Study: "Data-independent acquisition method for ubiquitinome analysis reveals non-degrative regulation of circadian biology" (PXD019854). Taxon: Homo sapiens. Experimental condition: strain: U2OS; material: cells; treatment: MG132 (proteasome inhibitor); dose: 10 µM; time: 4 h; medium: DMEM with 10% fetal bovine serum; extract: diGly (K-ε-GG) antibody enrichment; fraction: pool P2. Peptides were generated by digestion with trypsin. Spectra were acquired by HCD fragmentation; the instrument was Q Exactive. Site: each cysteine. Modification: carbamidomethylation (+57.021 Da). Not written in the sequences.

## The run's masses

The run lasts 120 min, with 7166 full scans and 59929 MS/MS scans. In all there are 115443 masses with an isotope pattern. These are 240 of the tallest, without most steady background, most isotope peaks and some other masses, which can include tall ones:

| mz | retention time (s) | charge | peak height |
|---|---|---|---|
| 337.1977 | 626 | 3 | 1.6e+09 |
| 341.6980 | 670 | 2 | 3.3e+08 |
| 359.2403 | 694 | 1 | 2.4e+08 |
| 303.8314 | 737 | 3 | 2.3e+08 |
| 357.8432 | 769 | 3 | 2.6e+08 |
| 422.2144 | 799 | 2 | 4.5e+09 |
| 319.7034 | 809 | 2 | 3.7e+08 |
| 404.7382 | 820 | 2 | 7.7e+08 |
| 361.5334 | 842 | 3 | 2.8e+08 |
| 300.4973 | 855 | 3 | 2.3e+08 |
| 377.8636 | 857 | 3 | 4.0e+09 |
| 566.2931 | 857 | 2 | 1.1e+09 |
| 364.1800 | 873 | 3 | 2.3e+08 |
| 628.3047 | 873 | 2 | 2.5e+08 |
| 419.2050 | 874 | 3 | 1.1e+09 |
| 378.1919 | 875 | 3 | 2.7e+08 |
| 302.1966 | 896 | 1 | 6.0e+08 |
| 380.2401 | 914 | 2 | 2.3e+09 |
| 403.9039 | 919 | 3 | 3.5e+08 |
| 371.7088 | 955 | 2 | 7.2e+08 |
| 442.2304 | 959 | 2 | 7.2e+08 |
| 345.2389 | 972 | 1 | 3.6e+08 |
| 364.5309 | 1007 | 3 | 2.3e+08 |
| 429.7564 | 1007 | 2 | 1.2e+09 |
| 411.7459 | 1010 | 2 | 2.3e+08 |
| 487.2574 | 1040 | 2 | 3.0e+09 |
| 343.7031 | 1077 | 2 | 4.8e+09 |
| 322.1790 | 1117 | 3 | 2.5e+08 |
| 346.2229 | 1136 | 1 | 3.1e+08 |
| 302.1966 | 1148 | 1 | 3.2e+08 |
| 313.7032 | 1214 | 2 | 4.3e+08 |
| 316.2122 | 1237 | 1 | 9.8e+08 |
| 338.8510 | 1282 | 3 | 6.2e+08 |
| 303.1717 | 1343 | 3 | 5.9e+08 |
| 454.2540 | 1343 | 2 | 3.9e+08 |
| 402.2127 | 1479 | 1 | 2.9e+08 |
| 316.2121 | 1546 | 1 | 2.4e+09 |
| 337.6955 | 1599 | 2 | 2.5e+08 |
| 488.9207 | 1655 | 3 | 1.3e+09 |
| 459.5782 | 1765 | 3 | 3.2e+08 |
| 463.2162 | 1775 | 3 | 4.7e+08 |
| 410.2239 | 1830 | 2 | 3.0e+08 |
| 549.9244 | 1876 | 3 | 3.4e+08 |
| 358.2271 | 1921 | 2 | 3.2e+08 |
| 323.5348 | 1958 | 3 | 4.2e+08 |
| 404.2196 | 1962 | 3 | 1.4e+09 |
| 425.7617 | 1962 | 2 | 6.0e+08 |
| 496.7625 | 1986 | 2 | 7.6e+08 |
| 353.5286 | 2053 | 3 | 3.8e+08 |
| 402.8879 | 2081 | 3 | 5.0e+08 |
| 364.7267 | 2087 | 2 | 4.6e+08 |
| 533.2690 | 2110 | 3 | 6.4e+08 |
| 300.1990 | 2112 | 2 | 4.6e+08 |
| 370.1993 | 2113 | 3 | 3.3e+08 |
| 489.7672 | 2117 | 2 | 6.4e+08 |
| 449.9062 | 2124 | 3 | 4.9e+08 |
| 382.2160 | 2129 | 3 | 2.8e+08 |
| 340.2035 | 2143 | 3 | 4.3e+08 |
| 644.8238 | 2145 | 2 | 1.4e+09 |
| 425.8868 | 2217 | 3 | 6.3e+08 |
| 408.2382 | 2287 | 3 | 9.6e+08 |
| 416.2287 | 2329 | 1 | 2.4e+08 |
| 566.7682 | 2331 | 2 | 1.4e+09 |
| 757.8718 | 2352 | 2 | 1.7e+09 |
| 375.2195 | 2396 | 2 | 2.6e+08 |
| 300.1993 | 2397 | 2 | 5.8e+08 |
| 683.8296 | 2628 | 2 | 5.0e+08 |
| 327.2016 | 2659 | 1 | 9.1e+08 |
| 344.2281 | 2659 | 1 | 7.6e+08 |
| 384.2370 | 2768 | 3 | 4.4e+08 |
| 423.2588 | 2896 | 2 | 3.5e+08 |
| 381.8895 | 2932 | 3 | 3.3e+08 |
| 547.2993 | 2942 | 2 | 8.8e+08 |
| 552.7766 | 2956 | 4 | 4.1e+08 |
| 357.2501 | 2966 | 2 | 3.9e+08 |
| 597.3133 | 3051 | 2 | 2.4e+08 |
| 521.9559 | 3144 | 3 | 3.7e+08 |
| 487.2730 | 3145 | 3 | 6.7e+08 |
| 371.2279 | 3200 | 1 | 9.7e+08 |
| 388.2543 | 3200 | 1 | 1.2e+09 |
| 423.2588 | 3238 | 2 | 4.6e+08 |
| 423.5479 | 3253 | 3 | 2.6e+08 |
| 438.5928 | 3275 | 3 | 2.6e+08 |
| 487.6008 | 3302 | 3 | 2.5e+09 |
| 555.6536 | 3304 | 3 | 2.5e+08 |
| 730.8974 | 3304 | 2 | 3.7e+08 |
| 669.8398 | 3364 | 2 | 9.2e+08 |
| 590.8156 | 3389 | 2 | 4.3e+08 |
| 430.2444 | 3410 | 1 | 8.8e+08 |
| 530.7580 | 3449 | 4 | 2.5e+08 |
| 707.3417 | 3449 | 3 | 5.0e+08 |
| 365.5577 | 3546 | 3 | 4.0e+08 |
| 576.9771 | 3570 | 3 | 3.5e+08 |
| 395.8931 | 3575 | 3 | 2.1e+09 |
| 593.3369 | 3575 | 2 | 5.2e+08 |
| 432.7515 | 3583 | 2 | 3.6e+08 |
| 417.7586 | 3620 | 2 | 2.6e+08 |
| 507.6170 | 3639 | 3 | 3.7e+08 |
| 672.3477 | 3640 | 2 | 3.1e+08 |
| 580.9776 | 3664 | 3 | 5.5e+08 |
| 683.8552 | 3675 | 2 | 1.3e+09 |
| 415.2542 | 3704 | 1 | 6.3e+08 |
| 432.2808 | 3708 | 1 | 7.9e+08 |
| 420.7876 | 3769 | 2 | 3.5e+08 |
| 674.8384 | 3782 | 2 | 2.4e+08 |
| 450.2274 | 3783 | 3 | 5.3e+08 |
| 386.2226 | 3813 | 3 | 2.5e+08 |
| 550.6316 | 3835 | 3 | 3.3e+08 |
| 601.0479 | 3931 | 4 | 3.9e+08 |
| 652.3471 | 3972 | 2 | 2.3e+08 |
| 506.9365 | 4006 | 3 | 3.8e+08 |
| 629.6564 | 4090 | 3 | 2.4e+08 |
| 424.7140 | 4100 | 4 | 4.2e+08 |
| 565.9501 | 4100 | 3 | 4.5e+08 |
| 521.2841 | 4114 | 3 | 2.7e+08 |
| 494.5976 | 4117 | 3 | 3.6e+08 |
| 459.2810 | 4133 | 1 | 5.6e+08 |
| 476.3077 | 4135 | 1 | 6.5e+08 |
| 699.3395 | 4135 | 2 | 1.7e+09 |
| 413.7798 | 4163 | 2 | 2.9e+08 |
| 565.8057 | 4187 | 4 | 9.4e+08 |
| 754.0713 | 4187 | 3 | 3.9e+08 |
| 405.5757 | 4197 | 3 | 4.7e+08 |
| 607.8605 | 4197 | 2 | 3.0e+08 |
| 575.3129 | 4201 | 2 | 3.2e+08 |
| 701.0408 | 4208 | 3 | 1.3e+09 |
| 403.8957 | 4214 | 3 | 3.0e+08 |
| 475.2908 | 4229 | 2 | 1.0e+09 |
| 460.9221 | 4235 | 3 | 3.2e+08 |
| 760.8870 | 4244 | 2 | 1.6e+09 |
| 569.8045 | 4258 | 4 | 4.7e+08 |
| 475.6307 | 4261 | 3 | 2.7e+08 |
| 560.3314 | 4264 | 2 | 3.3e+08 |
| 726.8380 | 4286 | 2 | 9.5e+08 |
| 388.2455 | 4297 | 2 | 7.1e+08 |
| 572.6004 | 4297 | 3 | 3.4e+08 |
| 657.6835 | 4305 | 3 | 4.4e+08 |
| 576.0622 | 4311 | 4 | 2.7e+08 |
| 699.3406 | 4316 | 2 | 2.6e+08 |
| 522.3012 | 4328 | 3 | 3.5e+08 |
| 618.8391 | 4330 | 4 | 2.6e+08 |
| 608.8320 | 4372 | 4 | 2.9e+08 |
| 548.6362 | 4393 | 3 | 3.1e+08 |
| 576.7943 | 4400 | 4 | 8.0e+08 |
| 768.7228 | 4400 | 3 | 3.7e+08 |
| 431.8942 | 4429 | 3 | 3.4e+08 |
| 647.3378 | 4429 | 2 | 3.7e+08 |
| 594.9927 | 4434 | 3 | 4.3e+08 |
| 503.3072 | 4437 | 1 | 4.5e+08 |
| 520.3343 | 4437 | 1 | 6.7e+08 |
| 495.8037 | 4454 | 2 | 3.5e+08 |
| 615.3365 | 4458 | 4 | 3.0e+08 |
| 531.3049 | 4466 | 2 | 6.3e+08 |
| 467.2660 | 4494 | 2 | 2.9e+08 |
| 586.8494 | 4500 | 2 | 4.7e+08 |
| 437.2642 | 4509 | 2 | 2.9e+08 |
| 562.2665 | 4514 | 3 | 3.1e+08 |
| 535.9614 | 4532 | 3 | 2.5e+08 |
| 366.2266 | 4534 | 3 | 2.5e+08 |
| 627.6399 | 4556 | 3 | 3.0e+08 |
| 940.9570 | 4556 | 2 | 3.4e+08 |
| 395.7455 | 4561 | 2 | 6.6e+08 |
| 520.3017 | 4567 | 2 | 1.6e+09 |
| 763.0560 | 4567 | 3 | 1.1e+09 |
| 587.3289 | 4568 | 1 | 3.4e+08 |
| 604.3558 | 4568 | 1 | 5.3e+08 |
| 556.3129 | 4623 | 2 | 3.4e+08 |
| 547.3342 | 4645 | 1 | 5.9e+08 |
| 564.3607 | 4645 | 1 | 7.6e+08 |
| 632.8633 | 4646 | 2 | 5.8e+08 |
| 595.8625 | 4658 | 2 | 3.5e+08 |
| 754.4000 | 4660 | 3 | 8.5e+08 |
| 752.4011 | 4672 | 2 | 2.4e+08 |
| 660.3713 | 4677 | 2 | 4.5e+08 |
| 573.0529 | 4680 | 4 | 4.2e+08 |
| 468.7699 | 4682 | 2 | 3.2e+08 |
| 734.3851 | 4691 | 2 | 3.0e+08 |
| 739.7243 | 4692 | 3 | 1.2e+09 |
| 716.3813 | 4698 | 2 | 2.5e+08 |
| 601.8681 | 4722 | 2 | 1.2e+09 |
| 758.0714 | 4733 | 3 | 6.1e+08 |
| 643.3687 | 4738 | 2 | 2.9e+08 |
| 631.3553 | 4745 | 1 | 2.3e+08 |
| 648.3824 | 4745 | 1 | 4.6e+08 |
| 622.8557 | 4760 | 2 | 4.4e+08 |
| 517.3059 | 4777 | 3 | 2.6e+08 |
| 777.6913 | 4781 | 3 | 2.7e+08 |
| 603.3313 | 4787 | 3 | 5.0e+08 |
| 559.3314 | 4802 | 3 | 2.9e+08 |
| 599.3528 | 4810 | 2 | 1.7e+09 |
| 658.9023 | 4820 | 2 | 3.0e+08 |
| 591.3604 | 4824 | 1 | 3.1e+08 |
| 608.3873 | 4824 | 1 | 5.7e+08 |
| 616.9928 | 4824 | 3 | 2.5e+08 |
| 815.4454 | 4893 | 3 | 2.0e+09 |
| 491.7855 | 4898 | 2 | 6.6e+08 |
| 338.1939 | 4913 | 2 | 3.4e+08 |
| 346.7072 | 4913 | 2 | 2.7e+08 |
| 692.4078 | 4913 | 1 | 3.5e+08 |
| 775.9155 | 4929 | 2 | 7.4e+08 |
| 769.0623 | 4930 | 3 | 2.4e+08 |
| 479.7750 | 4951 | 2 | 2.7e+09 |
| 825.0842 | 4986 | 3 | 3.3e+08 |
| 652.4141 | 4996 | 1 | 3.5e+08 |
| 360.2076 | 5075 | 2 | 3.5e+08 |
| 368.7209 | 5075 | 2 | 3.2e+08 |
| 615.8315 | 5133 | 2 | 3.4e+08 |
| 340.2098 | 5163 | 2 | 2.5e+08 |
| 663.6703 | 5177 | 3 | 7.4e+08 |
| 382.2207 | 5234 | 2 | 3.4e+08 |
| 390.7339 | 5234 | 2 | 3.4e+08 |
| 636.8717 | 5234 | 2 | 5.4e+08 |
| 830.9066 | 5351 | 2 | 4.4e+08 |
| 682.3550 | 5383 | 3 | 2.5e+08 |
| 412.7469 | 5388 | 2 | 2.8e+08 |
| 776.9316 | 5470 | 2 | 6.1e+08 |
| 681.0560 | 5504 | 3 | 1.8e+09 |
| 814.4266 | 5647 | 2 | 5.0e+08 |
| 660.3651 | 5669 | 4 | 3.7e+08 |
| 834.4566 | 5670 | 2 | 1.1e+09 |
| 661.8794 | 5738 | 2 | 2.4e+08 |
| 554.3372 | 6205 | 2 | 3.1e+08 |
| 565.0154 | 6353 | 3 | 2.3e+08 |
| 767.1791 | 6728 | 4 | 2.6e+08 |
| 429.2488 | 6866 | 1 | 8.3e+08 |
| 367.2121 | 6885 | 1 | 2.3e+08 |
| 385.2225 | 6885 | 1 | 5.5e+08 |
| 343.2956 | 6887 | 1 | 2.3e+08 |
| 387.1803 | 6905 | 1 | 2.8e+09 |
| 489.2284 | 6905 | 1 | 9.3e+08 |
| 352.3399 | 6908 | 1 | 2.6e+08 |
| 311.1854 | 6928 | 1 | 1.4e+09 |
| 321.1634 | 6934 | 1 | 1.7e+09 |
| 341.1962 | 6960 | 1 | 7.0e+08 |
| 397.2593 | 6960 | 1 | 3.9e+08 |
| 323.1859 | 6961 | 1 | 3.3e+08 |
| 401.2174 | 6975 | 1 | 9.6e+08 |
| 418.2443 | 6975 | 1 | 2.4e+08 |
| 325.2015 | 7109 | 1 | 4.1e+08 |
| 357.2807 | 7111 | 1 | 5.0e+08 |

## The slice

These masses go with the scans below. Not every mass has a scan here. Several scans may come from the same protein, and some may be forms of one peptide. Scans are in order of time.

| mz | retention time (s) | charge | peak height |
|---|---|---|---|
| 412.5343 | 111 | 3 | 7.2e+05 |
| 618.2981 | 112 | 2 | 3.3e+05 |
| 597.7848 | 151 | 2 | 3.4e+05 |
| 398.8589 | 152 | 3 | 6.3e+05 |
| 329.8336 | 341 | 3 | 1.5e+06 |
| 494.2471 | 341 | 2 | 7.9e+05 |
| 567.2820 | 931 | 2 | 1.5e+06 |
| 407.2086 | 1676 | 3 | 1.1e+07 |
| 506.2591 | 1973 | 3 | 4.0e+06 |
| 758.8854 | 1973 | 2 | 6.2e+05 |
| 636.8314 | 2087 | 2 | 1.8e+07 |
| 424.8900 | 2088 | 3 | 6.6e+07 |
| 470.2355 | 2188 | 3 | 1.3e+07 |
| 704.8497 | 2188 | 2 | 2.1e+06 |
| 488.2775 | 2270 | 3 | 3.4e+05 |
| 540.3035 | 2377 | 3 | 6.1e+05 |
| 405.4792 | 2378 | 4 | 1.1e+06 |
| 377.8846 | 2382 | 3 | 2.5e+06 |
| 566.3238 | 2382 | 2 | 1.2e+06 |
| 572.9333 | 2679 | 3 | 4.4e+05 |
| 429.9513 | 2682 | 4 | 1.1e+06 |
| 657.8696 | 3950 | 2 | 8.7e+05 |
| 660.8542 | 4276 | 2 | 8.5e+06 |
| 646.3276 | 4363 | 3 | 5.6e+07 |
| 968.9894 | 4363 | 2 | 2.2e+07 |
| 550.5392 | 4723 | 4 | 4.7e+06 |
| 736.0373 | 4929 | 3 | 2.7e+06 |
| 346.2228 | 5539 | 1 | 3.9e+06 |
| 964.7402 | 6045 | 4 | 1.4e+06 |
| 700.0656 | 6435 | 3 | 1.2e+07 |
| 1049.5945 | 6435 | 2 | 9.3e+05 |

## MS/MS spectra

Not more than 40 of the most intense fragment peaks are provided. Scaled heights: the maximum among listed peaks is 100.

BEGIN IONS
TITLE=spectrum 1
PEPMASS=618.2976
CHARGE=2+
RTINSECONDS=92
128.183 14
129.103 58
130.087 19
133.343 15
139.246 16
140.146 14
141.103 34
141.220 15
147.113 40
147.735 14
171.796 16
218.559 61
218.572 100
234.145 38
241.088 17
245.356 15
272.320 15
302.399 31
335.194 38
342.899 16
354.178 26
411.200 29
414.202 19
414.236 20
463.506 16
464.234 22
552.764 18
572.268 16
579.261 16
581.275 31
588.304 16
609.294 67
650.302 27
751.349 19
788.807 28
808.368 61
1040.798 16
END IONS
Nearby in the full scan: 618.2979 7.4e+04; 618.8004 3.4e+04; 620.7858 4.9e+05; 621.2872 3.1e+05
Peptide call: QGK(+114.04)GTADETSK (prob. 0.99)
Assignments: 129.103 y1-H2O, 130.087 y1-NH3, 147.113 y1, 234.145 y2, 335.194 y3, 411.200 b3-NH3, 464.234 y4, 579.261 y5, 609.294 prec-H2O++, 650.302 y6, 751.349 y7, 808.368 y8

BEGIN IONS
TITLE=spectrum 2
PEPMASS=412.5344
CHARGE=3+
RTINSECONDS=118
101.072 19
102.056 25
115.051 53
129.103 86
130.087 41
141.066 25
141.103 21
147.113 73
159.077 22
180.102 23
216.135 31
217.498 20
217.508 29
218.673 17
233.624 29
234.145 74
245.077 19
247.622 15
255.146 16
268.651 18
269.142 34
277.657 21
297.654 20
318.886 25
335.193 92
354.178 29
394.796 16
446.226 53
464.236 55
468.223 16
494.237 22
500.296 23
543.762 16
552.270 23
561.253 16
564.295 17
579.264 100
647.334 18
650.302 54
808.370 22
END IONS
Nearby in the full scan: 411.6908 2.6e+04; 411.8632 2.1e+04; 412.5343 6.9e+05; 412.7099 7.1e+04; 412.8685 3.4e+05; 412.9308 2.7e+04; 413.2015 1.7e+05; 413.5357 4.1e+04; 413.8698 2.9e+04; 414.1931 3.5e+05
The same neutral mass as scan 1, in a different charge state and at about the same time. Shared peaks include that scan's y1, y2, y3, y4, y5, y6 and y8.
Peptide call: QGK(+114.04)GTADETSK (prob. 0.99)
Assignments: 101.072 a1, 102.056 imm. E, 129.103 y1-H2O, 130.087 y1-NH3, 141.066 int. GT-H2O, 147.113 y1, 159.077 int. GT, 216.135 y2-H2O, 234.145 y2, 245.077 int. DE, 335.193 y3, 446.226 y4-H2O, 464.236 y4, 468.223 b4-NH3, 561.253 y5-H2O, 579.264 y5, 650.302 y6, 808.370 y8

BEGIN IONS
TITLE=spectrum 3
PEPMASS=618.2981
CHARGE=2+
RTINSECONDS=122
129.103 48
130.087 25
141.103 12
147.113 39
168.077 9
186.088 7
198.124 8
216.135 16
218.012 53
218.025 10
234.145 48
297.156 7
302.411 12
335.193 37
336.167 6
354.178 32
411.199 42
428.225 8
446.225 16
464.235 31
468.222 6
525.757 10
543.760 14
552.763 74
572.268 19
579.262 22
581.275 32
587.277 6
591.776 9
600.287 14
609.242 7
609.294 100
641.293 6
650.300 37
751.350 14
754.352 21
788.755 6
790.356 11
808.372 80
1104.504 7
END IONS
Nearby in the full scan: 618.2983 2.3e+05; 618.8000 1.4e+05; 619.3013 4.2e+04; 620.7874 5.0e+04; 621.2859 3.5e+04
Same neutral mass as scan 2, in a different charge state and at about the same time. Shared peaks include that scan's y1, y2, y3, y4, y5, y6 and y8.
Peptide call: QGK(+114.04)GTADETSK (prob. 0.99)
Assignments: 129.103 y1-H2O, 130.087 y1-NH3, 147.113 y1, 168.077 b2-H2O, 186.088 b2, 216.135 y2-H2O, 234.145 y2, 335.193 y3, 411.199 b3-NH3, 428.225 b3, 446.225 y4-H2O, 464.235 y4, 468.222 b4-NH3, 525.757 y9++, 579.262 y5, 609.294 prec-H2O++, 650.300 y6, 751.350 y7, 754.352 b7-H2O, 790.356 y8-H2O, 808.372 y8

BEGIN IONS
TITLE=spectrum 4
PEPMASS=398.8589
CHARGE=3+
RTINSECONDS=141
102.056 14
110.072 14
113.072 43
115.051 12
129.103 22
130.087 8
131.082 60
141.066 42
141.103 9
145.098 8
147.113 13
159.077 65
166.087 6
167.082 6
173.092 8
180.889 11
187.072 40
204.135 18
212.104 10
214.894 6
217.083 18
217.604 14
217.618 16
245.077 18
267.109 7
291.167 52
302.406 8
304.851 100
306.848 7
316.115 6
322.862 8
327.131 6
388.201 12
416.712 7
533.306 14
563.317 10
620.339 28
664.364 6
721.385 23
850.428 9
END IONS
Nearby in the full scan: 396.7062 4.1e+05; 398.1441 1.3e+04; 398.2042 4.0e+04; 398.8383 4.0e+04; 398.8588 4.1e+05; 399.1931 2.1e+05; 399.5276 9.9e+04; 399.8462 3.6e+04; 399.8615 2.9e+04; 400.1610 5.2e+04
Peptide call: GTADETSK(+114.04)SGK (prob. 0.99)
Assignments: 102.056 imm. E, 129.103 y1-H2O, 130.087 y1-NH3, 131.082 a2, 141.066 b2-H2O, 145.098 int. TA-CO, 147.113 y1, 159.077 b2, 173.092 int. TA, 187.072 int. AD, 204.135 y2, 212.104 b3-H2O, 217.083 int. DE-CO, 245.077 int. DE, 291.167 y3, 316.115 int. ADE, 327.131 b4-H2O, 416.712 y7-H2O++, 533.306 y4, 620.339 y5, 721.385 y6, 850.428 y7

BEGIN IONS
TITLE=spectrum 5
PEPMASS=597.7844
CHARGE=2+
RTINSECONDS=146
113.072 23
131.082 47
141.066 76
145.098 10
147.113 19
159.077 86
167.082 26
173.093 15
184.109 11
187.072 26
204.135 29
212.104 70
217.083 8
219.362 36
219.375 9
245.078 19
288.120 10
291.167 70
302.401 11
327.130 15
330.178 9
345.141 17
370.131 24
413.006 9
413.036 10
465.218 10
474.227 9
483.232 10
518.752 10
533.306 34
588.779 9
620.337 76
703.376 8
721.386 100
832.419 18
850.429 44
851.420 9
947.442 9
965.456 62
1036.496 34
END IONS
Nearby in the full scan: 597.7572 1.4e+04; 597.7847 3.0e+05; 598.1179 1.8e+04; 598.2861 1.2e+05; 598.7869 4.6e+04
The same neutral mass as scan 4, in a different charge state and at about the same time. The peaks in common include that scan's b2, y1, y2, y3, y4, y5, y6 and y7.
Peptide call: GTADETSK(+114.04)SGK (prob. 0.99)
Assignments: 131.082 a2, 141.066 b2-H2O, 145.098 int. TA-CO, 147.113 y1, 159.077 b2, 173.093 int. TA, 187.072 int. AD, 204.135 y2, 212.104 b3-H2O, 217.083 int. DE-CO, 245.078 int. DE, 288.120 int. TAD, 291.167 y3, 327.130 b4-H2O, 330.178 int. SK(+114.04), 345.141 b4, 474.227 y8-H2O++, 483.232 y8++, 518.752 y9++, 533.306 y4, 588.779 prec-H2O++, 620.337 y5, 703.376 y6-H2O, 721.386 y6, 832.419 y7-H2O, 850.429 y7, 947.442 y8-H2O, 965.456 y8, 1036.496 y9

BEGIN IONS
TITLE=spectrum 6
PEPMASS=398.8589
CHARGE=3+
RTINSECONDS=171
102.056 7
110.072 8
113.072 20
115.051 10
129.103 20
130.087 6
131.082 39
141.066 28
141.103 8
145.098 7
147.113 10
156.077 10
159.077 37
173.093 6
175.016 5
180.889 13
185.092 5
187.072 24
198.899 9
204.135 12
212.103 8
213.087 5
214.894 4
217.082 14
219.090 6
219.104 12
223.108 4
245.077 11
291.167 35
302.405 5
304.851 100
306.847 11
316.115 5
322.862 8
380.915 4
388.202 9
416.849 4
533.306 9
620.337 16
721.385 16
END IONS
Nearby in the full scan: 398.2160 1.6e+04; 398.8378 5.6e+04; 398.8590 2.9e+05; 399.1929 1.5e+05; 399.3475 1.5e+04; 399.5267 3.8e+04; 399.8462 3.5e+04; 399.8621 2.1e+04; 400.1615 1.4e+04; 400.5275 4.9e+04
The same precursor as scan 4. Shared peaks include that scan's b2, y1, y2, y3, y4, y5 and y6.
Peptide call: GTADETSK(+114.04)SGK (prob. 0.99)
Assignments: 102.056 imm. E, 129.103 y1-H2O, 130.087 y1-NH3, 131.082 a2, 141.066 b2-H2O, 147.113 y1, 159.077 b2, 204.135 y2, 212.103 b3-H2O, 291.167 y3, 316.115 int. ADE, 533.306 y4, 620.337 y5, 721.385 y6

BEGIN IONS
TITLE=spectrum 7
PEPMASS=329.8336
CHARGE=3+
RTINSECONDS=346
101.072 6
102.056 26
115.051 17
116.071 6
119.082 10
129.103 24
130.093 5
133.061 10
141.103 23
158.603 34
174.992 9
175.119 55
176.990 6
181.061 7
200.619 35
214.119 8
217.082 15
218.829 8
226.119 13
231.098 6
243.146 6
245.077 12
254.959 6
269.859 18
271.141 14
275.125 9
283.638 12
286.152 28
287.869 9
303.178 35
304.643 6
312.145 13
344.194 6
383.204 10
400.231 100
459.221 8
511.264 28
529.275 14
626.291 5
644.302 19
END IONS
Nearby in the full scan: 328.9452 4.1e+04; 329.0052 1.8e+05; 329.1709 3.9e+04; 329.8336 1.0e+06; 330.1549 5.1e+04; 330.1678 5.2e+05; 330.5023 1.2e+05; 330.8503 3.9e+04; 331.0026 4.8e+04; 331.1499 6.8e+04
Peptide call: TK(+114.04)DEPQR (prob. 0.99)
Assignments: 101.072 imm. Q, 102.056 imm. E, 175.119 y1, 200.619 y3++, 217.082 int. DE-CO, 226.119 int. PQ, 245.077 int. DE, 286.152 y2-NH3, 303.178 y2, 344.194 b2, 383.204 y3-NH3, 400.231 y3, 459.221 b3, 511.264 y4-H2O, 529.275 y4, 626.291 y5-H2O, 644.302 y5

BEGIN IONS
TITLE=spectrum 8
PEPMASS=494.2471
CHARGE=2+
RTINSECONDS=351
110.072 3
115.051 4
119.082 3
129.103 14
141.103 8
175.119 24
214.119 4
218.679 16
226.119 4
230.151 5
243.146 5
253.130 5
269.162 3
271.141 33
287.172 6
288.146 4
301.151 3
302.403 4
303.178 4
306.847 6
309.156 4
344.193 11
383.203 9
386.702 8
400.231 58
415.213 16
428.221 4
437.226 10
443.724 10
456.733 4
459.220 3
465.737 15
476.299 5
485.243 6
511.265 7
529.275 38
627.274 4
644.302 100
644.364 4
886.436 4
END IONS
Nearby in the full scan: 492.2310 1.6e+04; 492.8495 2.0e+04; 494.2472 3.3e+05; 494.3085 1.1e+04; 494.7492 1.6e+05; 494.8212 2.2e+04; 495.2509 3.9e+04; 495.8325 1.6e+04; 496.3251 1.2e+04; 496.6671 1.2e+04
Same neutral mass as scan 7, in a different charge state and at about the same time. The peaks in common include that scan's b2, b3, y1, y2, y3, y4 and y5.
Peptide call: TK(+114.04)DEPQR (prob. 0.99)
Assignments: 175.119 y1, 226.119 int. PQ, 303.178 y2, 344.193 b2, 383.203 y3-NH3, 400.231 y3, 443.724 y6++, 459.220 b3, 485.243 prec-H2O++, 511.265 y4-H2O, 529.275 y4, 627.274 y5-NH3, 644.302 y5, 886.436 y6

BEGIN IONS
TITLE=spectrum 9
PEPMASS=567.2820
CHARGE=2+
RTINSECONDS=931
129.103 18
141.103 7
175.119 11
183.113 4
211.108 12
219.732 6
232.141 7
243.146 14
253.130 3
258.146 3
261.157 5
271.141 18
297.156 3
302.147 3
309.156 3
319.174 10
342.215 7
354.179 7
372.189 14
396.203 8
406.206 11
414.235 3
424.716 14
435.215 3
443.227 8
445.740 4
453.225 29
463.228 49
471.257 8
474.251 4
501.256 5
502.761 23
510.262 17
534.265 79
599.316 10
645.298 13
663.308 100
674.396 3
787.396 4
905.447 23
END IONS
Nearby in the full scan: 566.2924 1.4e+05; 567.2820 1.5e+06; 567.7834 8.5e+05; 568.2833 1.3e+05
Peptide call: (+42.01)-SVK(+114.04)EAGSSGR (prob. 0.99)
Assignments: 175.119 y1, 211.108 b2-H2O, 232.141 y2, 302.147 y3-NH3, 319.174 y3, 342.215 int. VK(+114.04), 354.179 int. K(+114.04)E-H2O, 372.189 int. K(+114.04)E, 406.206 y4, 443.227 int. K(+114.04)EA, 453.225 y8++, 463.228 y5, 471.257 b3, 502.761 y9++, 534.265 y6, 645.298 y7-H2O, 663.308 y7, 905.447 y8

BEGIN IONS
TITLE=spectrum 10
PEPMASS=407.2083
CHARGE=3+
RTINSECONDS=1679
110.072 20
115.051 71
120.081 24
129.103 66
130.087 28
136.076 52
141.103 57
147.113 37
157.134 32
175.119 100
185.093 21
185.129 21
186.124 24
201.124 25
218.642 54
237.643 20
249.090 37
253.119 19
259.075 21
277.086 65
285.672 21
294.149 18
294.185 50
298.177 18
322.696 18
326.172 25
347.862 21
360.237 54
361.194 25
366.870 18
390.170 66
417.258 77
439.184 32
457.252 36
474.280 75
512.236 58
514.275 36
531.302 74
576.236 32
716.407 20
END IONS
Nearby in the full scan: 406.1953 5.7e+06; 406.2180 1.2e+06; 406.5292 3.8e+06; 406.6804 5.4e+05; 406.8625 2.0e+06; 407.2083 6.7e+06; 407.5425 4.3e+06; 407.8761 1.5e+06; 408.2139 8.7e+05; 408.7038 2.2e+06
Peptide call: M(+15.99)ELADLNK(+114.04)R (prob. 0.99)
Assignments: 175.119 y1, 249.090 a2, 259.075 b2-H2O, 277.086 b2, 322.696 y4++, 326.172 b3-CH4SO, 390.170 b3, 417.258 y2, 512.236 b5-CH4SO, 514.275 y3-NH3, 531.302 y3, 576.236 b5

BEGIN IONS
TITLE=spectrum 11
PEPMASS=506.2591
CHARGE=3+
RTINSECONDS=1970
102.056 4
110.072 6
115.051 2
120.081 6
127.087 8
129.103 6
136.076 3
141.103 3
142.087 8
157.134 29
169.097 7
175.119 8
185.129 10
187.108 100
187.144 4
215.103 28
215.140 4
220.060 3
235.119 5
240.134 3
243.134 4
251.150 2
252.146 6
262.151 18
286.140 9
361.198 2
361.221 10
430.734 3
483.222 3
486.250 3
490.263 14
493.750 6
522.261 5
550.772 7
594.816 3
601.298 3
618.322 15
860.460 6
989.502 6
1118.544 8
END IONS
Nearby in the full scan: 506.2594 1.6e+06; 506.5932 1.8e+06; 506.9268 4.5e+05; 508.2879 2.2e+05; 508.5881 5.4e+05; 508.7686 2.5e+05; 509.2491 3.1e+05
Peptide call: DVAIEEK(+114.04)QEVSR (prob. 0.99)
Assignments: 102.056 imm. E, 157.134 int. AI-CO, 175.119 y1, 185.129 int. AI, 187.108 a2, 215.103 b2, 215.140 int. IE-CO, 243.134 int. IE, 262.151 y2, 286.140 b3, 361.221 y3, 430.734 y6++, 486.250 y7-H2O++, 490.263 y4, 550.772 y8-H2O++, 601.298 y5-NH3, 618.322 y5, 860.460 y6, 989.502 y7, 1118.544 y8

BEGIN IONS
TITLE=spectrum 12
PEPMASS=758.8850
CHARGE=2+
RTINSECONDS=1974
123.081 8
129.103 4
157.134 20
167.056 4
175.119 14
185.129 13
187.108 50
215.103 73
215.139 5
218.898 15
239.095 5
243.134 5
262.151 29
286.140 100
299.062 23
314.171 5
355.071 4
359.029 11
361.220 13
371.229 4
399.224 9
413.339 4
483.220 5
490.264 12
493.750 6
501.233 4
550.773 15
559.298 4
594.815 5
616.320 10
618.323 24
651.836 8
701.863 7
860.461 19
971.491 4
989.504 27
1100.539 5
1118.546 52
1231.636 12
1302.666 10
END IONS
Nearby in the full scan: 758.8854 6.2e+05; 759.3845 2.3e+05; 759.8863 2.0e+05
The same neutral mass as scan 11, in a different charge state and at about the same time. Recurring here: scan 11's y1, y2, y3, y4, y5, y6, y7 and y8.
Peptide call: DVAIEEK(+114.04)QEVSR (prob. 0.99)
Assignments: 157.134 int. AI-CO, 175.119 y1, 185.129 int. AI, 187.108 a2, 215.103 b2, 215.139 int. IE-CO, 243.134 int. IE, 262.151 y2, 286.140 b3, 314.171 int. AIE, 361.220 y3, 371.229 a4, 399.224 b4, 483.220 int. EEK(+114.04)-H2O, 490.264 y4, 501.233 int. EEK(+114.04), 550.773 y8-H2O++, 616.320 y9++, 618.323 y5, 651.836 y10++, 860.461 y6, 971.491 y7-H2O, 989.504 y7, 1100.539 y8-H2O, 1118.546 y8, 1231.636 y9, 1302.666 y10

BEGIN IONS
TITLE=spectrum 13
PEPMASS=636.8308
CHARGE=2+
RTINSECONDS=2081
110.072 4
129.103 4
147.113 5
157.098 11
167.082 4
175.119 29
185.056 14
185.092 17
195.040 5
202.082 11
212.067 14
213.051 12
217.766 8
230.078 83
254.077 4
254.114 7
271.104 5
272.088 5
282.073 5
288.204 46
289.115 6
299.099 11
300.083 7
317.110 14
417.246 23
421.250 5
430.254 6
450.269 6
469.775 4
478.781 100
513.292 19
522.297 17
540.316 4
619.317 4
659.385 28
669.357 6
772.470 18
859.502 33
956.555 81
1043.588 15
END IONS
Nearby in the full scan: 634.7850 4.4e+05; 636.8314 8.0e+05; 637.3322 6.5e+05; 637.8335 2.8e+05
Peptide call: DNSPSLK(+114.04)EIR (prob. 0.99)
Assignments: 157.098 int. SP-CO, 167.082 int. SP-H2O, 175.119 y1, 185.092 int. SP, 202.082 a2, 212.067 b2-H2O, 213.051 b2-NH3, 230.078 b2, 288.204 y2, 289.115 a3, 299.099 b3-H2O, 300.083 b3-NH3, 317.110 b3, 417.246 y3, 421.250 y6-H2O++, 430.254 y6++, 469.775 y7-H2O++, 478.781 y7++, 513.292 y8-H2O++, 522.297 y8++, 540.316 int. PSLK(+114.04), 659.385 y4, 669.357 int. PSLK(+114.04)E, 772.470 y5, 859.502 y6, 956.555 y7, 1043.588 y8

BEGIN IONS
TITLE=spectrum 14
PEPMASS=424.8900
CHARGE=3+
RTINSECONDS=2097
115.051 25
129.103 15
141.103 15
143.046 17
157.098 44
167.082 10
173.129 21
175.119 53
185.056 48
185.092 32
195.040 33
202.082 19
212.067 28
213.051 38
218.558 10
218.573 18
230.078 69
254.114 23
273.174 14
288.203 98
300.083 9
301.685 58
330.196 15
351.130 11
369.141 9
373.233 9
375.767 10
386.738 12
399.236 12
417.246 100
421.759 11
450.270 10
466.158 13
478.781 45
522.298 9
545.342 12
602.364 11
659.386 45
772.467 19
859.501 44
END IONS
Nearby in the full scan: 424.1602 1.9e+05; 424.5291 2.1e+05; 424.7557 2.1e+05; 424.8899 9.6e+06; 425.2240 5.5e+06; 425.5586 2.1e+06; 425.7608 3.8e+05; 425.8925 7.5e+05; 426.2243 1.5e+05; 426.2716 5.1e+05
The same neutral mass as scan 13, in a different charge state and at about the same time. Shared peaks include scan 13's y1, y2, y3, y4, y5, y6, y7++ and y8++.
Peptide call: DNSPSLK(+114.04)EIR (prob. 0.99)
Assignments: 157.098 int. SP-CO, 167.082 int. SP-H2O, 175.119 y1, 185.092 int. SP, 202.082 a2, 212.067 b2-H2O, 213.051 b2-NH3, 230.078 b2, 288.203 y2, 300.083 b3-NH3, 330.196 y4++, 386.738 y5++, 399.236 y3-H2O, 417.246 y3, 478.781 y7++, 522.298 y8++, 659.386 y4, 772.467 y5, 859.501 y6

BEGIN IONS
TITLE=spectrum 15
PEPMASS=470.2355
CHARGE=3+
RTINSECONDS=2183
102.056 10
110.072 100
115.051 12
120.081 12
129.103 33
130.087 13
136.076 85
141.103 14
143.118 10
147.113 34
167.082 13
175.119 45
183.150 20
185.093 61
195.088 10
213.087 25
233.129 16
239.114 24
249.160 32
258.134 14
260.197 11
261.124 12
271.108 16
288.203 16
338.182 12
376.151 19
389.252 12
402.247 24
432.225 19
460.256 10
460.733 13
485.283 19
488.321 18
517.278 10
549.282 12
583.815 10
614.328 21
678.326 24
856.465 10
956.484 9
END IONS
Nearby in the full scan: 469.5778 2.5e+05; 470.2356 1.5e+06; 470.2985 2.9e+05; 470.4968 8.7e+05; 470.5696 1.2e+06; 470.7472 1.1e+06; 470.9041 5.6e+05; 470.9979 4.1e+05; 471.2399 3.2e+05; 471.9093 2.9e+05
Peptide call: DPYLK(+114.04)EM(+15.99)NIR (prob. 0.99)
Assignments: 102.056 imm. E, 136.076 imm. Y, 175.119 y1, 185.093 a2, 213.087 b2, 288.203 y2, 376.151 b3, 402.247 y3, 460.733 y6++, 485.283 y4-CH4SO, 517.278 y7++, 549.282 y4, 614.328 y5-CH4SO, 678.326 y5, 856.465 y6-CH4SO

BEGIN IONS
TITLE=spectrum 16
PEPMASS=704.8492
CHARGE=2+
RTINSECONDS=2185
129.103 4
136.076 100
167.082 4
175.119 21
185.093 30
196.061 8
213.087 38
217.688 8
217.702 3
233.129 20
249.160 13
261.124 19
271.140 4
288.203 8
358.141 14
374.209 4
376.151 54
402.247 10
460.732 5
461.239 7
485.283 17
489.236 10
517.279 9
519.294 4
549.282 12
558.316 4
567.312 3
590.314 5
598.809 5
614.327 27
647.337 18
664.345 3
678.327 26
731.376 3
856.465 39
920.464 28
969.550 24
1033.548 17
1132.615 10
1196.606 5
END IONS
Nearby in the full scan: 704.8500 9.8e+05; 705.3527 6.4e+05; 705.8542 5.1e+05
The same neutral mass as scan 15, in a different charge state and at about the same time. Shared peaks include scan 15's b3, y1, y2, y3, y4, y5, y6++ and y7++.
Peptide call: DPYLK(+114.04)EM(+15.99)NIR (prob. 0.99)
Assignments: 136.076 imm. Y, 175.119 y1, 185.093 a2, 213.087 b2, 233.129 int. PY-CO, 261.124 int. PY, 288.203 y2, 358.141 b3-H2O, 374.209 int. PYL, 376.151 b3, 402.247 y3, 460.732 y6++, 461.239 a4, 485.283 y4-CH4SO, 489.236 b4, 517.279 y7++, 519.294 int. YLK(+114.04), 549.282 y4, 598.809 y8++, 614.327 y5-CH4SO, 647.337 y9++, 678.327 y5, 731.376 b5, 856.465 y6-CH4SO, 920.464 y6, 969.550 y7-CH4SO, 1033.548 y7, 1132.615 y8-CH4SO, 1196.606 y8

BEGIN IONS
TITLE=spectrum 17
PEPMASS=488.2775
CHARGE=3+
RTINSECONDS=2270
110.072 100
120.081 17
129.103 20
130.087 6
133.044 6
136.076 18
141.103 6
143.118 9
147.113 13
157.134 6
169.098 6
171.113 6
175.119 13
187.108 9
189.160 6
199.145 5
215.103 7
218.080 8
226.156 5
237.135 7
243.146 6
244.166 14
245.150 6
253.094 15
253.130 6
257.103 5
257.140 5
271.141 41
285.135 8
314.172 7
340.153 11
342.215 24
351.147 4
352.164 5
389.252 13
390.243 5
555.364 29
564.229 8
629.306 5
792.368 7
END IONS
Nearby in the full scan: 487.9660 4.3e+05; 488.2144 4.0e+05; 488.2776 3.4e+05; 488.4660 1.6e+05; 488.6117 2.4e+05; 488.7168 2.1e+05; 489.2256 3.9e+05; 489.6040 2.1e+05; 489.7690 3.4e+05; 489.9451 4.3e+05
Peptide call: VNSK(+114.04)DHIPALVR (prob. 0.60)
Assignments: 110.072 imm. H, 175.119 y1, 555.364 y5

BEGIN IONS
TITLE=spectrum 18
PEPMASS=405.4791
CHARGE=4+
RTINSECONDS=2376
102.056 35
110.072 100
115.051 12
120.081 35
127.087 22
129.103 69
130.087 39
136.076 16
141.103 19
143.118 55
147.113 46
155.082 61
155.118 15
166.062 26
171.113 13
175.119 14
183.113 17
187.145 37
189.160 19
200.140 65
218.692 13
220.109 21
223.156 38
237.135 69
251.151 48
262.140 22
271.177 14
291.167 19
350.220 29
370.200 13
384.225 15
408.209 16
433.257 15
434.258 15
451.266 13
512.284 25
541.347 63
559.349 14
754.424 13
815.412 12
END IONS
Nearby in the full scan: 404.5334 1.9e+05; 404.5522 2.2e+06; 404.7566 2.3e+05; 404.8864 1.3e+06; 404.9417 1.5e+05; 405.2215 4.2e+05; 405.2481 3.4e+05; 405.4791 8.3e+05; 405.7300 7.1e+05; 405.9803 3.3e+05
Peptide call: VHITEATLK(+114.04)HLDK (prob. 0.99)
Assignments: 102.056 imm. E, 110.072 imm. H, 129.103 y1-H2O, 130.087 y1-NH3, 147.113 y1, 237.135 b2, 262.140 y2, 350.220 b3, 433.257 b4-H2O, 434.258 y6++, 451.266 b4, 512.284 y4, 754.424 y5

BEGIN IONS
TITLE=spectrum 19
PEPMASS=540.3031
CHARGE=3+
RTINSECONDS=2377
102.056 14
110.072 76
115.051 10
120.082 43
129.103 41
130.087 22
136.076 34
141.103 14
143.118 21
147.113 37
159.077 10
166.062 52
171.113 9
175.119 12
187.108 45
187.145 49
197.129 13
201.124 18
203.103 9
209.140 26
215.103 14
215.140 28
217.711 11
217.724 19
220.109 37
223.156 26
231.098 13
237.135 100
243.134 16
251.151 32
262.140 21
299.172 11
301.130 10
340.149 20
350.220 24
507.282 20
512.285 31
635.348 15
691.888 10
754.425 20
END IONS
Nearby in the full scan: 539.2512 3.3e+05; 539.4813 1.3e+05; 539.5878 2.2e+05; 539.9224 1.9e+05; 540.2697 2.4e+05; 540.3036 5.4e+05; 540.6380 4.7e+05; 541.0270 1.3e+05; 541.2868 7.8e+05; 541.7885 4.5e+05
The same neutral mass as scan 18, in a different charge state and at about the same time. Shared peaks include that scan's b2, b3, y1, y2, y4 and y5.
Peptide call: VHITEATLK(+114.04)HLDK (prob. 0.99)
Assignments: 102.056 imm. E, 110.072 imm. H, 129.103 y1-H2O, 130.087 y1-NH3, 147.113 y1, 209.140 a2, 237.135 b2, 262.140 y2, 350.220 b3, 507.282 y12+++, 512.285 y4, 635.348 y10++, 691.888 y11++, 754.425 y5

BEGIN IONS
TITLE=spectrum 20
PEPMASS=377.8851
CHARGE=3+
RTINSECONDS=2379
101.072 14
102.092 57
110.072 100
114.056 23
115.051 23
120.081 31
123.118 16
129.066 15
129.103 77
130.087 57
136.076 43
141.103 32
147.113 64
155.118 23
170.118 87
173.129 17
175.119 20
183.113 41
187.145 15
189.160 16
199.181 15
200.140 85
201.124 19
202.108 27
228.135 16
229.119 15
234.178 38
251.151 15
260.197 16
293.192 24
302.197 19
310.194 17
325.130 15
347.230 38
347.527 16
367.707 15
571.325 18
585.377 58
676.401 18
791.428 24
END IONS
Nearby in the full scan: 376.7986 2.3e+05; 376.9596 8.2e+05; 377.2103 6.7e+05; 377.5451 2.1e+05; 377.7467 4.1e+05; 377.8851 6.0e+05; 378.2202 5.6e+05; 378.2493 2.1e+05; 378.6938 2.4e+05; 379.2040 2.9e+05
Peptide call: NLLDSK(+114.04)SLK (prob. 0.99)
Assignments: 129.103 y1-H2O, 130.087 y1-NH3, 147.113 y1, 200.140 a2, 228.135 b2, 260.197 y2, 347.230 y3, 676.401 y5, 791.428 y6

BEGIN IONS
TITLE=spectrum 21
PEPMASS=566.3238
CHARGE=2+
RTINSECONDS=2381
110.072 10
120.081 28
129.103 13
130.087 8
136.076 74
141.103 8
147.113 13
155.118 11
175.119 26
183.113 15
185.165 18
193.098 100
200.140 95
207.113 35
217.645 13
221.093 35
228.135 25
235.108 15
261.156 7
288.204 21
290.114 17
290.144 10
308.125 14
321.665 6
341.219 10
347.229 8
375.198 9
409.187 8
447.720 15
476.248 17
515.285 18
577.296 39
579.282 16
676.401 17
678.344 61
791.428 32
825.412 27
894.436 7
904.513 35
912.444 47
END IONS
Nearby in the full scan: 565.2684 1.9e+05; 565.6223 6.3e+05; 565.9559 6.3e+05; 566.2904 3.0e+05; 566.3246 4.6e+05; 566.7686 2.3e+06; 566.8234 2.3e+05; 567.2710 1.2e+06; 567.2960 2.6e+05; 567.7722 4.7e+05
Same neutral mass as scan 20, in a different charge state and at about the same time. Shared peaks include scan 20's b2, y1, y3, y5 and y6.
Peptide call: NLLDSK(+114.04)SLK (prob. 0.99)
Assignments: 129.103 y1-H2O, 130.087 y1-NH3, 147.113 y1, 200.140 a2, 228.135 b2, 341.219 b3, 347.229 y3, 676.401 y5, 791.428 y6, 904.513 y7
Probable co-eluting peptide: GYSFTTTAER, charge 2, m/z 566.77; its peaks: 175.119 y1, 221.093 b2, 308.125 b3, 375.198 y3, 476.248 y4, 577.296 y5, 678.344 y6, 825.412 y7, 912.444 y8

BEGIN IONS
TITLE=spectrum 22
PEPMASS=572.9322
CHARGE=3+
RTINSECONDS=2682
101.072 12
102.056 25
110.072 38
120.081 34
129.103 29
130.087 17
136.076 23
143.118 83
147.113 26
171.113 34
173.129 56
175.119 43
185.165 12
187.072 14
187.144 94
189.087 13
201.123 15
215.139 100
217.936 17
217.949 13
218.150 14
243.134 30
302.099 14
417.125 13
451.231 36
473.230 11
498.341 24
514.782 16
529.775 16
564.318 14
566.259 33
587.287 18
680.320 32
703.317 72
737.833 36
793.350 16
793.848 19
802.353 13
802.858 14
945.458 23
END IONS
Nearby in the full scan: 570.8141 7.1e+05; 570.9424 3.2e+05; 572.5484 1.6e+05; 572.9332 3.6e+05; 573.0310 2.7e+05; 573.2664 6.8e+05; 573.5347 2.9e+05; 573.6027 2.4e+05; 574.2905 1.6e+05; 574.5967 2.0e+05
Peptide call: IEDGEDLK(+114.04)HDFER (prob. 0.99)
Assignments: 102.056 imm. E, 110.072 imm. H, 120.081 imm. F, 175.119 y1, 187.072 int. GE, 215.139 a2, 243.134 b2, 302.099 int. EDG, 417.125 int. DGED, 451.231 y3, 473.230 y6++, 529.775 y7++, 566.259 y4, 587.287 y8++, 680.320 y10++, 703.317 y5, 737.833 y11++, 793.350 y12-H2O++, 793.848 y12-NH3++, 802.353 y12++, 802.858 y12++ isotope, 945.458 y6

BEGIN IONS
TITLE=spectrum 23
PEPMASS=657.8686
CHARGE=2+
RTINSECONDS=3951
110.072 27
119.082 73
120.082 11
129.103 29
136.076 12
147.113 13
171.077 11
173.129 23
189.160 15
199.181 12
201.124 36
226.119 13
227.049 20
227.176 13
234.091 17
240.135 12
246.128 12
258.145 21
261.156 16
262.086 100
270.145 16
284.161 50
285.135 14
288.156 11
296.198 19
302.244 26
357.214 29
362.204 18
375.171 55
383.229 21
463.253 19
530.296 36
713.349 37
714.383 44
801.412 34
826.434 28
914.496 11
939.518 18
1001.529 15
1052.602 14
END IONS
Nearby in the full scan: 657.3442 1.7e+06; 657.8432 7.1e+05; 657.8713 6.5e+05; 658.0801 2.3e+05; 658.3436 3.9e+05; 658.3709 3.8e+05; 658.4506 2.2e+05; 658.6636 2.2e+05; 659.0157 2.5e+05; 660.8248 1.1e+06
Peptide call: LSLSLSPSPQTGK (prob. 0.99)
Assignments: 129.103 y1-H2O, 147.113 y1, 173.129 a2, 201.124 b2, 288.156 y3-NH3, 296.198 b3-H2O, 383.229 b4-H2O, 530.296 y5, 714.383 y7, 801.412 y8, 914.496 y9, 1001.529 y10

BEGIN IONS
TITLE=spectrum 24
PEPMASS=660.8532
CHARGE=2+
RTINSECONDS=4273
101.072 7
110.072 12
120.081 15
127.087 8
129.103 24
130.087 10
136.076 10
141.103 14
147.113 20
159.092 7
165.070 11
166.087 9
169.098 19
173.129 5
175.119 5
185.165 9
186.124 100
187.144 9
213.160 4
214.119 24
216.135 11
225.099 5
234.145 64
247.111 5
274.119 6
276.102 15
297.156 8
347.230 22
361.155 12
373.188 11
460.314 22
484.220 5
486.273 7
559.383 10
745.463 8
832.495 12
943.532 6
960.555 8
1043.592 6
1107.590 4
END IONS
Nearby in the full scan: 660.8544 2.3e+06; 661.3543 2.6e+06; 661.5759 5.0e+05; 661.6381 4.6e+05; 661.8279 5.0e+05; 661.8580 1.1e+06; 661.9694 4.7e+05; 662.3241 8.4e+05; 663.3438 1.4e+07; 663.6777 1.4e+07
Peptide call: NVM(+15.99)QSWVLISK (prob. 0.99)
Assignments: 101.072 imm. Q, 129.103 y1-H2O, 130.087 y1-NH3, 147.113 y1, 159.092 imm. W, 185.165 int. VL-CO, 186.124 a2, 213.160 int. VL, 214.119 b2, 216.135 y2-H2O, 234.145 y2, 247.111 int. VM(+15.99), 274.119 int. SW, 276.102 int. M(+15.99)Q, 297.156 b3-CH4SO, 347.230 y3, 361.155 b3, 373.188 int. SWV, 460.314 y4, 486.273 int. SWVL, 559.383 y5, 745.463 y6, 832.495 y7, 943.532 y8-NH3, 960.555 y8, 1043.592 y9-CH4SO, 1107.590 y9

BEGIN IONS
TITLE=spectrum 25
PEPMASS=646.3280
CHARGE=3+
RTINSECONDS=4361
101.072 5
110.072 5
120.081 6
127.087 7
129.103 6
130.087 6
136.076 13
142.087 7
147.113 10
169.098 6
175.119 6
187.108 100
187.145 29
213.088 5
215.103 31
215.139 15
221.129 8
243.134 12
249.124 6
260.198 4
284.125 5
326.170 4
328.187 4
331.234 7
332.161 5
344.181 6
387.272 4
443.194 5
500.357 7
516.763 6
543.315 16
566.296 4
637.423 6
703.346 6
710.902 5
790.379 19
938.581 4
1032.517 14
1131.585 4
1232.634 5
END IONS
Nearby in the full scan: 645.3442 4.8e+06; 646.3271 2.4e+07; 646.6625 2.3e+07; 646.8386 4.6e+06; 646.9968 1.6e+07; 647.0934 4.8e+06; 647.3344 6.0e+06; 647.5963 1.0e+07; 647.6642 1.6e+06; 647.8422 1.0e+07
Peptide call: DVLETFTVK(+114.04)SCPDAIK (prob. 0.99)
Assignments: 120.081 imm. F, 129.103 y1-H2O, 130.087 y1-NH3, 147.113 y1, 187.108 a2, 213.088 int. PD, 215.103 b2, 215.139 int. LE-CO, 221.129 int. TF-CO, 243.134 int. LE, 249.124 int. TF, 260.198 y2, 284.125 int. PDA, 326.170 int. LET-H2O, 328.187 b3, 331.234 y3, 344.181 int. LET, 516.763 y8++, 543.315 y5, 566.296 y9++, 703.346 y6, 790.379 y7, 1032.517 y8, 1131.585 y9, 1232.634 y10

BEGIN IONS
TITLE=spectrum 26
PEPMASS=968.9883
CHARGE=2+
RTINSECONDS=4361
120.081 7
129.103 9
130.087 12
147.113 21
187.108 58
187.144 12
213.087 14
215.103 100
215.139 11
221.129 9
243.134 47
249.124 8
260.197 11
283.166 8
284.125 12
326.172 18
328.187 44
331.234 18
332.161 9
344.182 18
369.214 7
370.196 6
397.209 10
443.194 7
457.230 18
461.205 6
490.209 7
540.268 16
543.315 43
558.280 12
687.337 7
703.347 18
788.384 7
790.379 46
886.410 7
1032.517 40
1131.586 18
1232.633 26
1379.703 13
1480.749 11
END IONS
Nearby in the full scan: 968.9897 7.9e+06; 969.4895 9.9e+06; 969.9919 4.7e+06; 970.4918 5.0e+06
The same neutral mass as scan 25, at another charge and at about the same time. The peaks in common include scan 25's y2, y3, y5, y6, y7, y8, y9 and y10.
Peptide call: DVLETFTVK(+114.04)SCPDAIK (prob. 0.99)
Assignments: 120.081 imm. F, 129.103 y1-H2O, 130.087 y1-NH3, 147.113 y1, 187.108 a2, 213.087 int. PD, 215.103 b2, 215.139 int. LE-CO, 221.129 int. TF-CO, 243.134 int. LE, 249.124 int. TF, 260.197 y2, 284.125 int. PDA, 326.172 int. LET-H2O, 328.187 b3, 331.234 y3, 344.182 int. LET, 397.209 int. PDAI, 457.230 b4, 490.209 int. K(+114.04)SC, 540.268 b5-H2O, 543.315 y5, 558.280 b5, 687.337 b6-H2O, 703.347 y6, 788.384 b7-H2O, 790.379 y7, 1032.517 y8, 1131.586 y9, 1232.633 y10, 1379.703 y11, 1480.749 y12

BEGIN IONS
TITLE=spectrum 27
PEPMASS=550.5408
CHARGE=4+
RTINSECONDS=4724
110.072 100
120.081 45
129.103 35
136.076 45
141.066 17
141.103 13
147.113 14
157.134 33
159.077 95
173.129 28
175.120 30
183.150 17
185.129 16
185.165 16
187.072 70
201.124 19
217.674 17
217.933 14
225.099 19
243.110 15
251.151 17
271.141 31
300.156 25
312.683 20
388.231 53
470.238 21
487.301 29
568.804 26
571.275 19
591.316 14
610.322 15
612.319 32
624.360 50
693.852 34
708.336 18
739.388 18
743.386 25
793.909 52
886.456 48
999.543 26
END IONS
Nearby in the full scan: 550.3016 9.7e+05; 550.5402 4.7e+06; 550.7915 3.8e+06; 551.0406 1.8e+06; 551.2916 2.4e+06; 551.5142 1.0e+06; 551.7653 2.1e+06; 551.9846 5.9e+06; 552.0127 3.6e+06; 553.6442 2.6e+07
Peptide call: DALAK(+114.04)TVYSHLFDHVVNR (prob. 0.99)
Assignments: 110.072 imm. H, 120.081 imm. F, 136.076 imm. Y, 157.134 int. AL-CO, 159.077 a2, 173.129 int. TV-CO, 175.120 y1, 185.129 int. AL, 187.072 b2, 201.124 int. TV, 225.099 int. SH, 251.151 int. HL, 300.156 b3, 312.683 y5++, 388.231 y3, 487.301 y4, 568.804 y9++, 610.322 y14+++, 612.319 y10++, 624.360 y5, 693.852 y11++, 739.388 y6, 743.386 y12++, 793.909 y13++, 886.456 y7, 999.543 y8

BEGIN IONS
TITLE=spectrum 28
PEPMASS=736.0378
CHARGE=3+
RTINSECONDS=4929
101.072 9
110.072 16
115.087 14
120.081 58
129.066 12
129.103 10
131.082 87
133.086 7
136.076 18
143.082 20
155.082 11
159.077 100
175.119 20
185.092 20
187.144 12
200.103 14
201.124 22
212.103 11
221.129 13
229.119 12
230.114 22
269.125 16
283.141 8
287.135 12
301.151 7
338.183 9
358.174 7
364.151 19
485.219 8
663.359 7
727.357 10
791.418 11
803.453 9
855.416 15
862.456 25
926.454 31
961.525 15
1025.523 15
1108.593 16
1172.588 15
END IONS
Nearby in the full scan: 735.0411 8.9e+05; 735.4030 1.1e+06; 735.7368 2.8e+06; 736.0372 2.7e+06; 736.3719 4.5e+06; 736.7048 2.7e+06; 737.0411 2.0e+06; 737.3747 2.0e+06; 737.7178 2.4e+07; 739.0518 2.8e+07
Peptide call: SAAGATFDLSLFVAQK(+114.04)M(+15.99)YR (prob. 0.99)
Assignments: 101.072 imm. Q, 115.087 int. AA-CO, 120.081 imm. F, 129.066 int. AG, 131.082 a2, 136.076 imm. Y, 143.082 int. AA, 159.077 b2, 175.119 y1, 200.103 int. AQ, 201.124 int. LS, 212.103 b3-H2O, 229.119 int. DL, 230.114 b3, 269.125 b4-H2O, 287.135 b4, 301.151 int. AGAT, 338.183 y2, 358.174 b5, 364.151 int. TFD, 485.219 y3, 663.359 y4-CH4SO, 727.357 y4, 791.418 y5-CH4SO, 855.416 y5, 862.456 y6-CH4SO, 926.454 y6, 961.525 y7-CH4SO, 1025.523 y7, 1108.593 y8-CH4SO, 1172.588 y8

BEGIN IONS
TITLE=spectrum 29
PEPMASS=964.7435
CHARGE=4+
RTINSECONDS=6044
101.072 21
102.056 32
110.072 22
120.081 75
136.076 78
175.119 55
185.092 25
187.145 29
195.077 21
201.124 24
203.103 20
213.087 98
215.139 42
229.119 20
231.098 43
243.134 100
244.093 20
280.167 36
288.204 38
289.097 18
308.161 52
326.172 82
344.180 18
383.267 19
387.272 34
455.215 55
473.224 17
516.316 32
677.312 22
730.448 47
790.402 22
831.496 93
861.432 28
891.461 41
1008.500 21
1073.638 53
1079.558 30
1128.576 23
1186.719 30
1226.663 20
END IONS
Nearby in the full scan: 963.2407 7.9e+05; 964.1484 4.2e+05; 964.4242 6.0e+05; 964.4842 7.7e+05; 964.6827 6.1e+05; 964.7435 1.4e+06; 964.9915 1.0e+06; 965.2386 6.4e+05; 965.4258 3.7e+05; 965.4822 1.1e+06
Peptide call: ETLEFADQENQVAHLELGQVECQLK(+114.04)TTLEVLR at M+1 (prob. 0.80)
Assignments: 101.072 imm. Q, 102.056 a1, 110.072 imm. H, 120.081 imm. F, 175.119 y1, 187.145 int. TL-CO, 201.124 int. VE-CO, 203.103 a2, 213.087 b2-H2O, 215.139 int. TL, 229.119 int. VE, 231.098 b2, 243.134 int. LE, 244.093 int. DQ, 288.204 y2, 289.097 int. CQ, 326.172 b3-H2O, 344.180 b3, 387.272 y3, 455.215 b4-H2O, 473.224 b4, 516.316 y4, 730.448 y6, 831.496 y7, 1073.638 y8, 1186.719 y9

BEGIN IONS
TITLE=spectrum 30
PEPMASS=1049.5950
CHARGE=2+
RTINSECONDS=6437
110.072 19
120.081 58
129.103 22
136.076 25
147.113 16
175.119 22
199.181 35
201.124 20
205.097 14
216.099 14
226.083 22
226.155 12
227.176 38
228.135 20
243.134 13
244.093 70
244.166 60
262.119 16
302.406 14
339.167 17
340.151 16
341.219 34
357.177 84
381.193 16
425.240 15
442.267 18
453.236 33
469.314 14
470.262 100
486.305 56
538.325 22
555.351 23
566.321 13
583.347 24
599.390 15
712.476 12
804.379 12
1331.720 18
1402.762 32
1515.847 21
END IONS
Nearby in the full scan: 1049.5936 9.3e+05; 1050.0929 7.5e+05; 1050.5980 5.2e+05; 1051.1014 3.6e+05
Peptide call: LLNEIIADFDELLLK(+114.04)PK (prob. 0.99)
Assignments: 120.081 imm. F, 129.103 y1-H2O, 147.113 y1, 199.181 a2, 216.099 int. NE-CO, 226.083 int. NE-H2O, 226.155 y2-H2O, 227.176 b2, 228.135 int. LN, 243.134 int. EI, 244.093 int. NE, 244.166 y2, 339.167 int. LNE-H2O, 341.219 b3, 357.177 int. LNE, 442.267 a4, 453.236 b4-NH3, 469.314 int. LLK(+114.04), 470.262 b4, 486.305 y3, 555.351 a5, 566.321 b5-NH3, 583.347 b5, 599.390 y4, 712.476 y5, 1331.720 y10, 1402.762 y11, 1515.847 y12

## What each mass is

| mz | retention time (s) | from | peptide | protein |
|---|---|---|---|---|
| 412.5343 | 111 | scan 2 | QGK(+114.04)GTADETSK | AP2M1 |
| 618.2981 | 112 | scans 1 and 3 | QGK(+114.04)GTADETSK | AP2M1 |
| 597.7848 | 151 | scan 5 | GTADETSK(+114.04)SGK | AP2M1 |
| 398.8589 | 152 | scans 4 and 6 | GTADETSK(+114.04)SGK | AP2M1 |
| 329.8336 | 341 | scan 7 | TK(+114.04)DEPQR | CD9 |
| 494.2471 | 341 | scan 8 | TK(+114.04)DEPQR | CD9 |
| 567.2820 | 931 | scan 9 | (+42.01)-SVK(+114.04)EAGSSGR | MYO9B |
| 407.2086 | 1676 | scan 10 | M(+15.99)ELADLNK(+114.04)R | SCAP |
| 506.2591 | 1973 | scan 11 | DVAIEEK(+114.04)QEVSR | SPAG5 |
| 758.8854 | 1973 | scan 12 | DVAIEEK(+114.04)QEVSR | SPAG5 |
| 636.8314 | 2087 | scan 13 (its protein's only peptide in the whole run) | DNSPSLK(+114.04)EIR | CMIP (rests on one peptide) |
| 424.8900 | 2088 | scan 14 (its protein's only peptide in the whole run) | DNSPSLK(+114.04)EIR | CMIP (rests on one peptide) |
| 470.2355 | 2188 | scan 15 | DPYLK(+114.04)EM(+15.99)NIR | ADCY7 |
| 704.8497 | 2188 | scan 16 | DPYLK(+114.04)EM(+15.99)NIR | ADCY7 |
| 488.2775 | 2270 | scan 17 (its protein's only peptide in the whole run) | VNSK(+114.04)DHIPALVR (uncertain) | PPM1D, if the peptide is right (rests on one peptide) |
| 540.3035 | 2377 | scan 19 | VHITEATLK(+114.04)HLDK | ADCY7 |
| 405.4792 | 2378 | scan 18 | VHITEATLK(+114.04)HLDK | ADCY7 |
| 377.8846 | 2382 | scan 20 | NLLDSK(+114.04)SLK | MYO9B |
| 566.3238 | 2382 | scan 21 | NLLDSK(+114.04)SLK | MYO9B |
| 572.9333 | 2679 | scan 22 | IEDGEDLK(+114.04)HDFER | MYO9B |
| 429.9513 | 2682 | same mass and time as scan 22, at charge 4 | IEDGEDLK(+114.04)HDFER | MYO9B |
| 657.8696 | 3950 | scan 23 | LSLSLSPSPQTGK | SPAG5 |
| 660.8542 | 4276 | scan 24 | NVM(+15.99)QSWVLISK | SPAG5 |
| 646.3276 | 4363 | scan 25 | DVLETFTVK(+114.04)SCPDAIK | CD9 |
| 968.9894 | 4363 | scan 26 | DVLETFTVK(+114.04)SCPDAIK | CD9 |
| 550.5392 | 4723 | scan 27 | DALAK(+114.04)TVYSHLFDHVVNR | MYO6 |
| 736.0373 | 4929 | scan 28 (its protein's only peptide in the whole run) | SAAGATFDLSLFVAQK(+114.04)M(+15.99)YR | TOMM22 (rests on one peptide) |
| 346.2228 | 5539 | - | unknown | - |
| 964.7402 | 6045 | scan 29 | ETLEFADQENQVAHLELGQVECQLK(+114.04)TTLEVLR at M+1 (uncertain) | SPAG5, if the peptide is right |
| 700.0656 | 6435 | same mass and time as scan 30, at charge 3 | LLNEIIADFDELLLK(+114.04)PK | ADCY7 |
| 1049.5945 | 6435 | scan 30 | LLNEIIADFDELLLK(+114.04)PK | ADCY7 |

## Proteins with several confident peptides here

- Scans 1, 2, 3, 4, 5 and 6: 2 peptides of AP-2 complex subunit mu (AP2M1, Q96CW1). These scans cover residues 225-238 of its 435 residues.
- Scans 7, 8, 25 and 26: 2 peptides of CD9 antigen (CD9, P21926). These scans cover residues 134-140 and 171-186 of its 228 residues.
- Scans 9, 20, 21 and 22: 3 peptides of Unconventional myosin-IXb (MYO9B, Q13459). These scans cover residues 2-11, 371-383 and 792-800 of its 2157 residues.
- Scans 11, 12, 23 and 24: 3 peptides of Sperm-associated antigen 5 (SPAG5, Q96R06). These scans cover residues 7-19, 502-512 and 681-692 of its 1193 residues. Scan 29 may belong here too.
- Scans 15, 16, 18, 19 and 30: 3 peptides of Adenylate cyclase type 7 (ADCY7, P51828). These scans cover residues 414-426, 439-448 and 907-923 of its 1080 residues.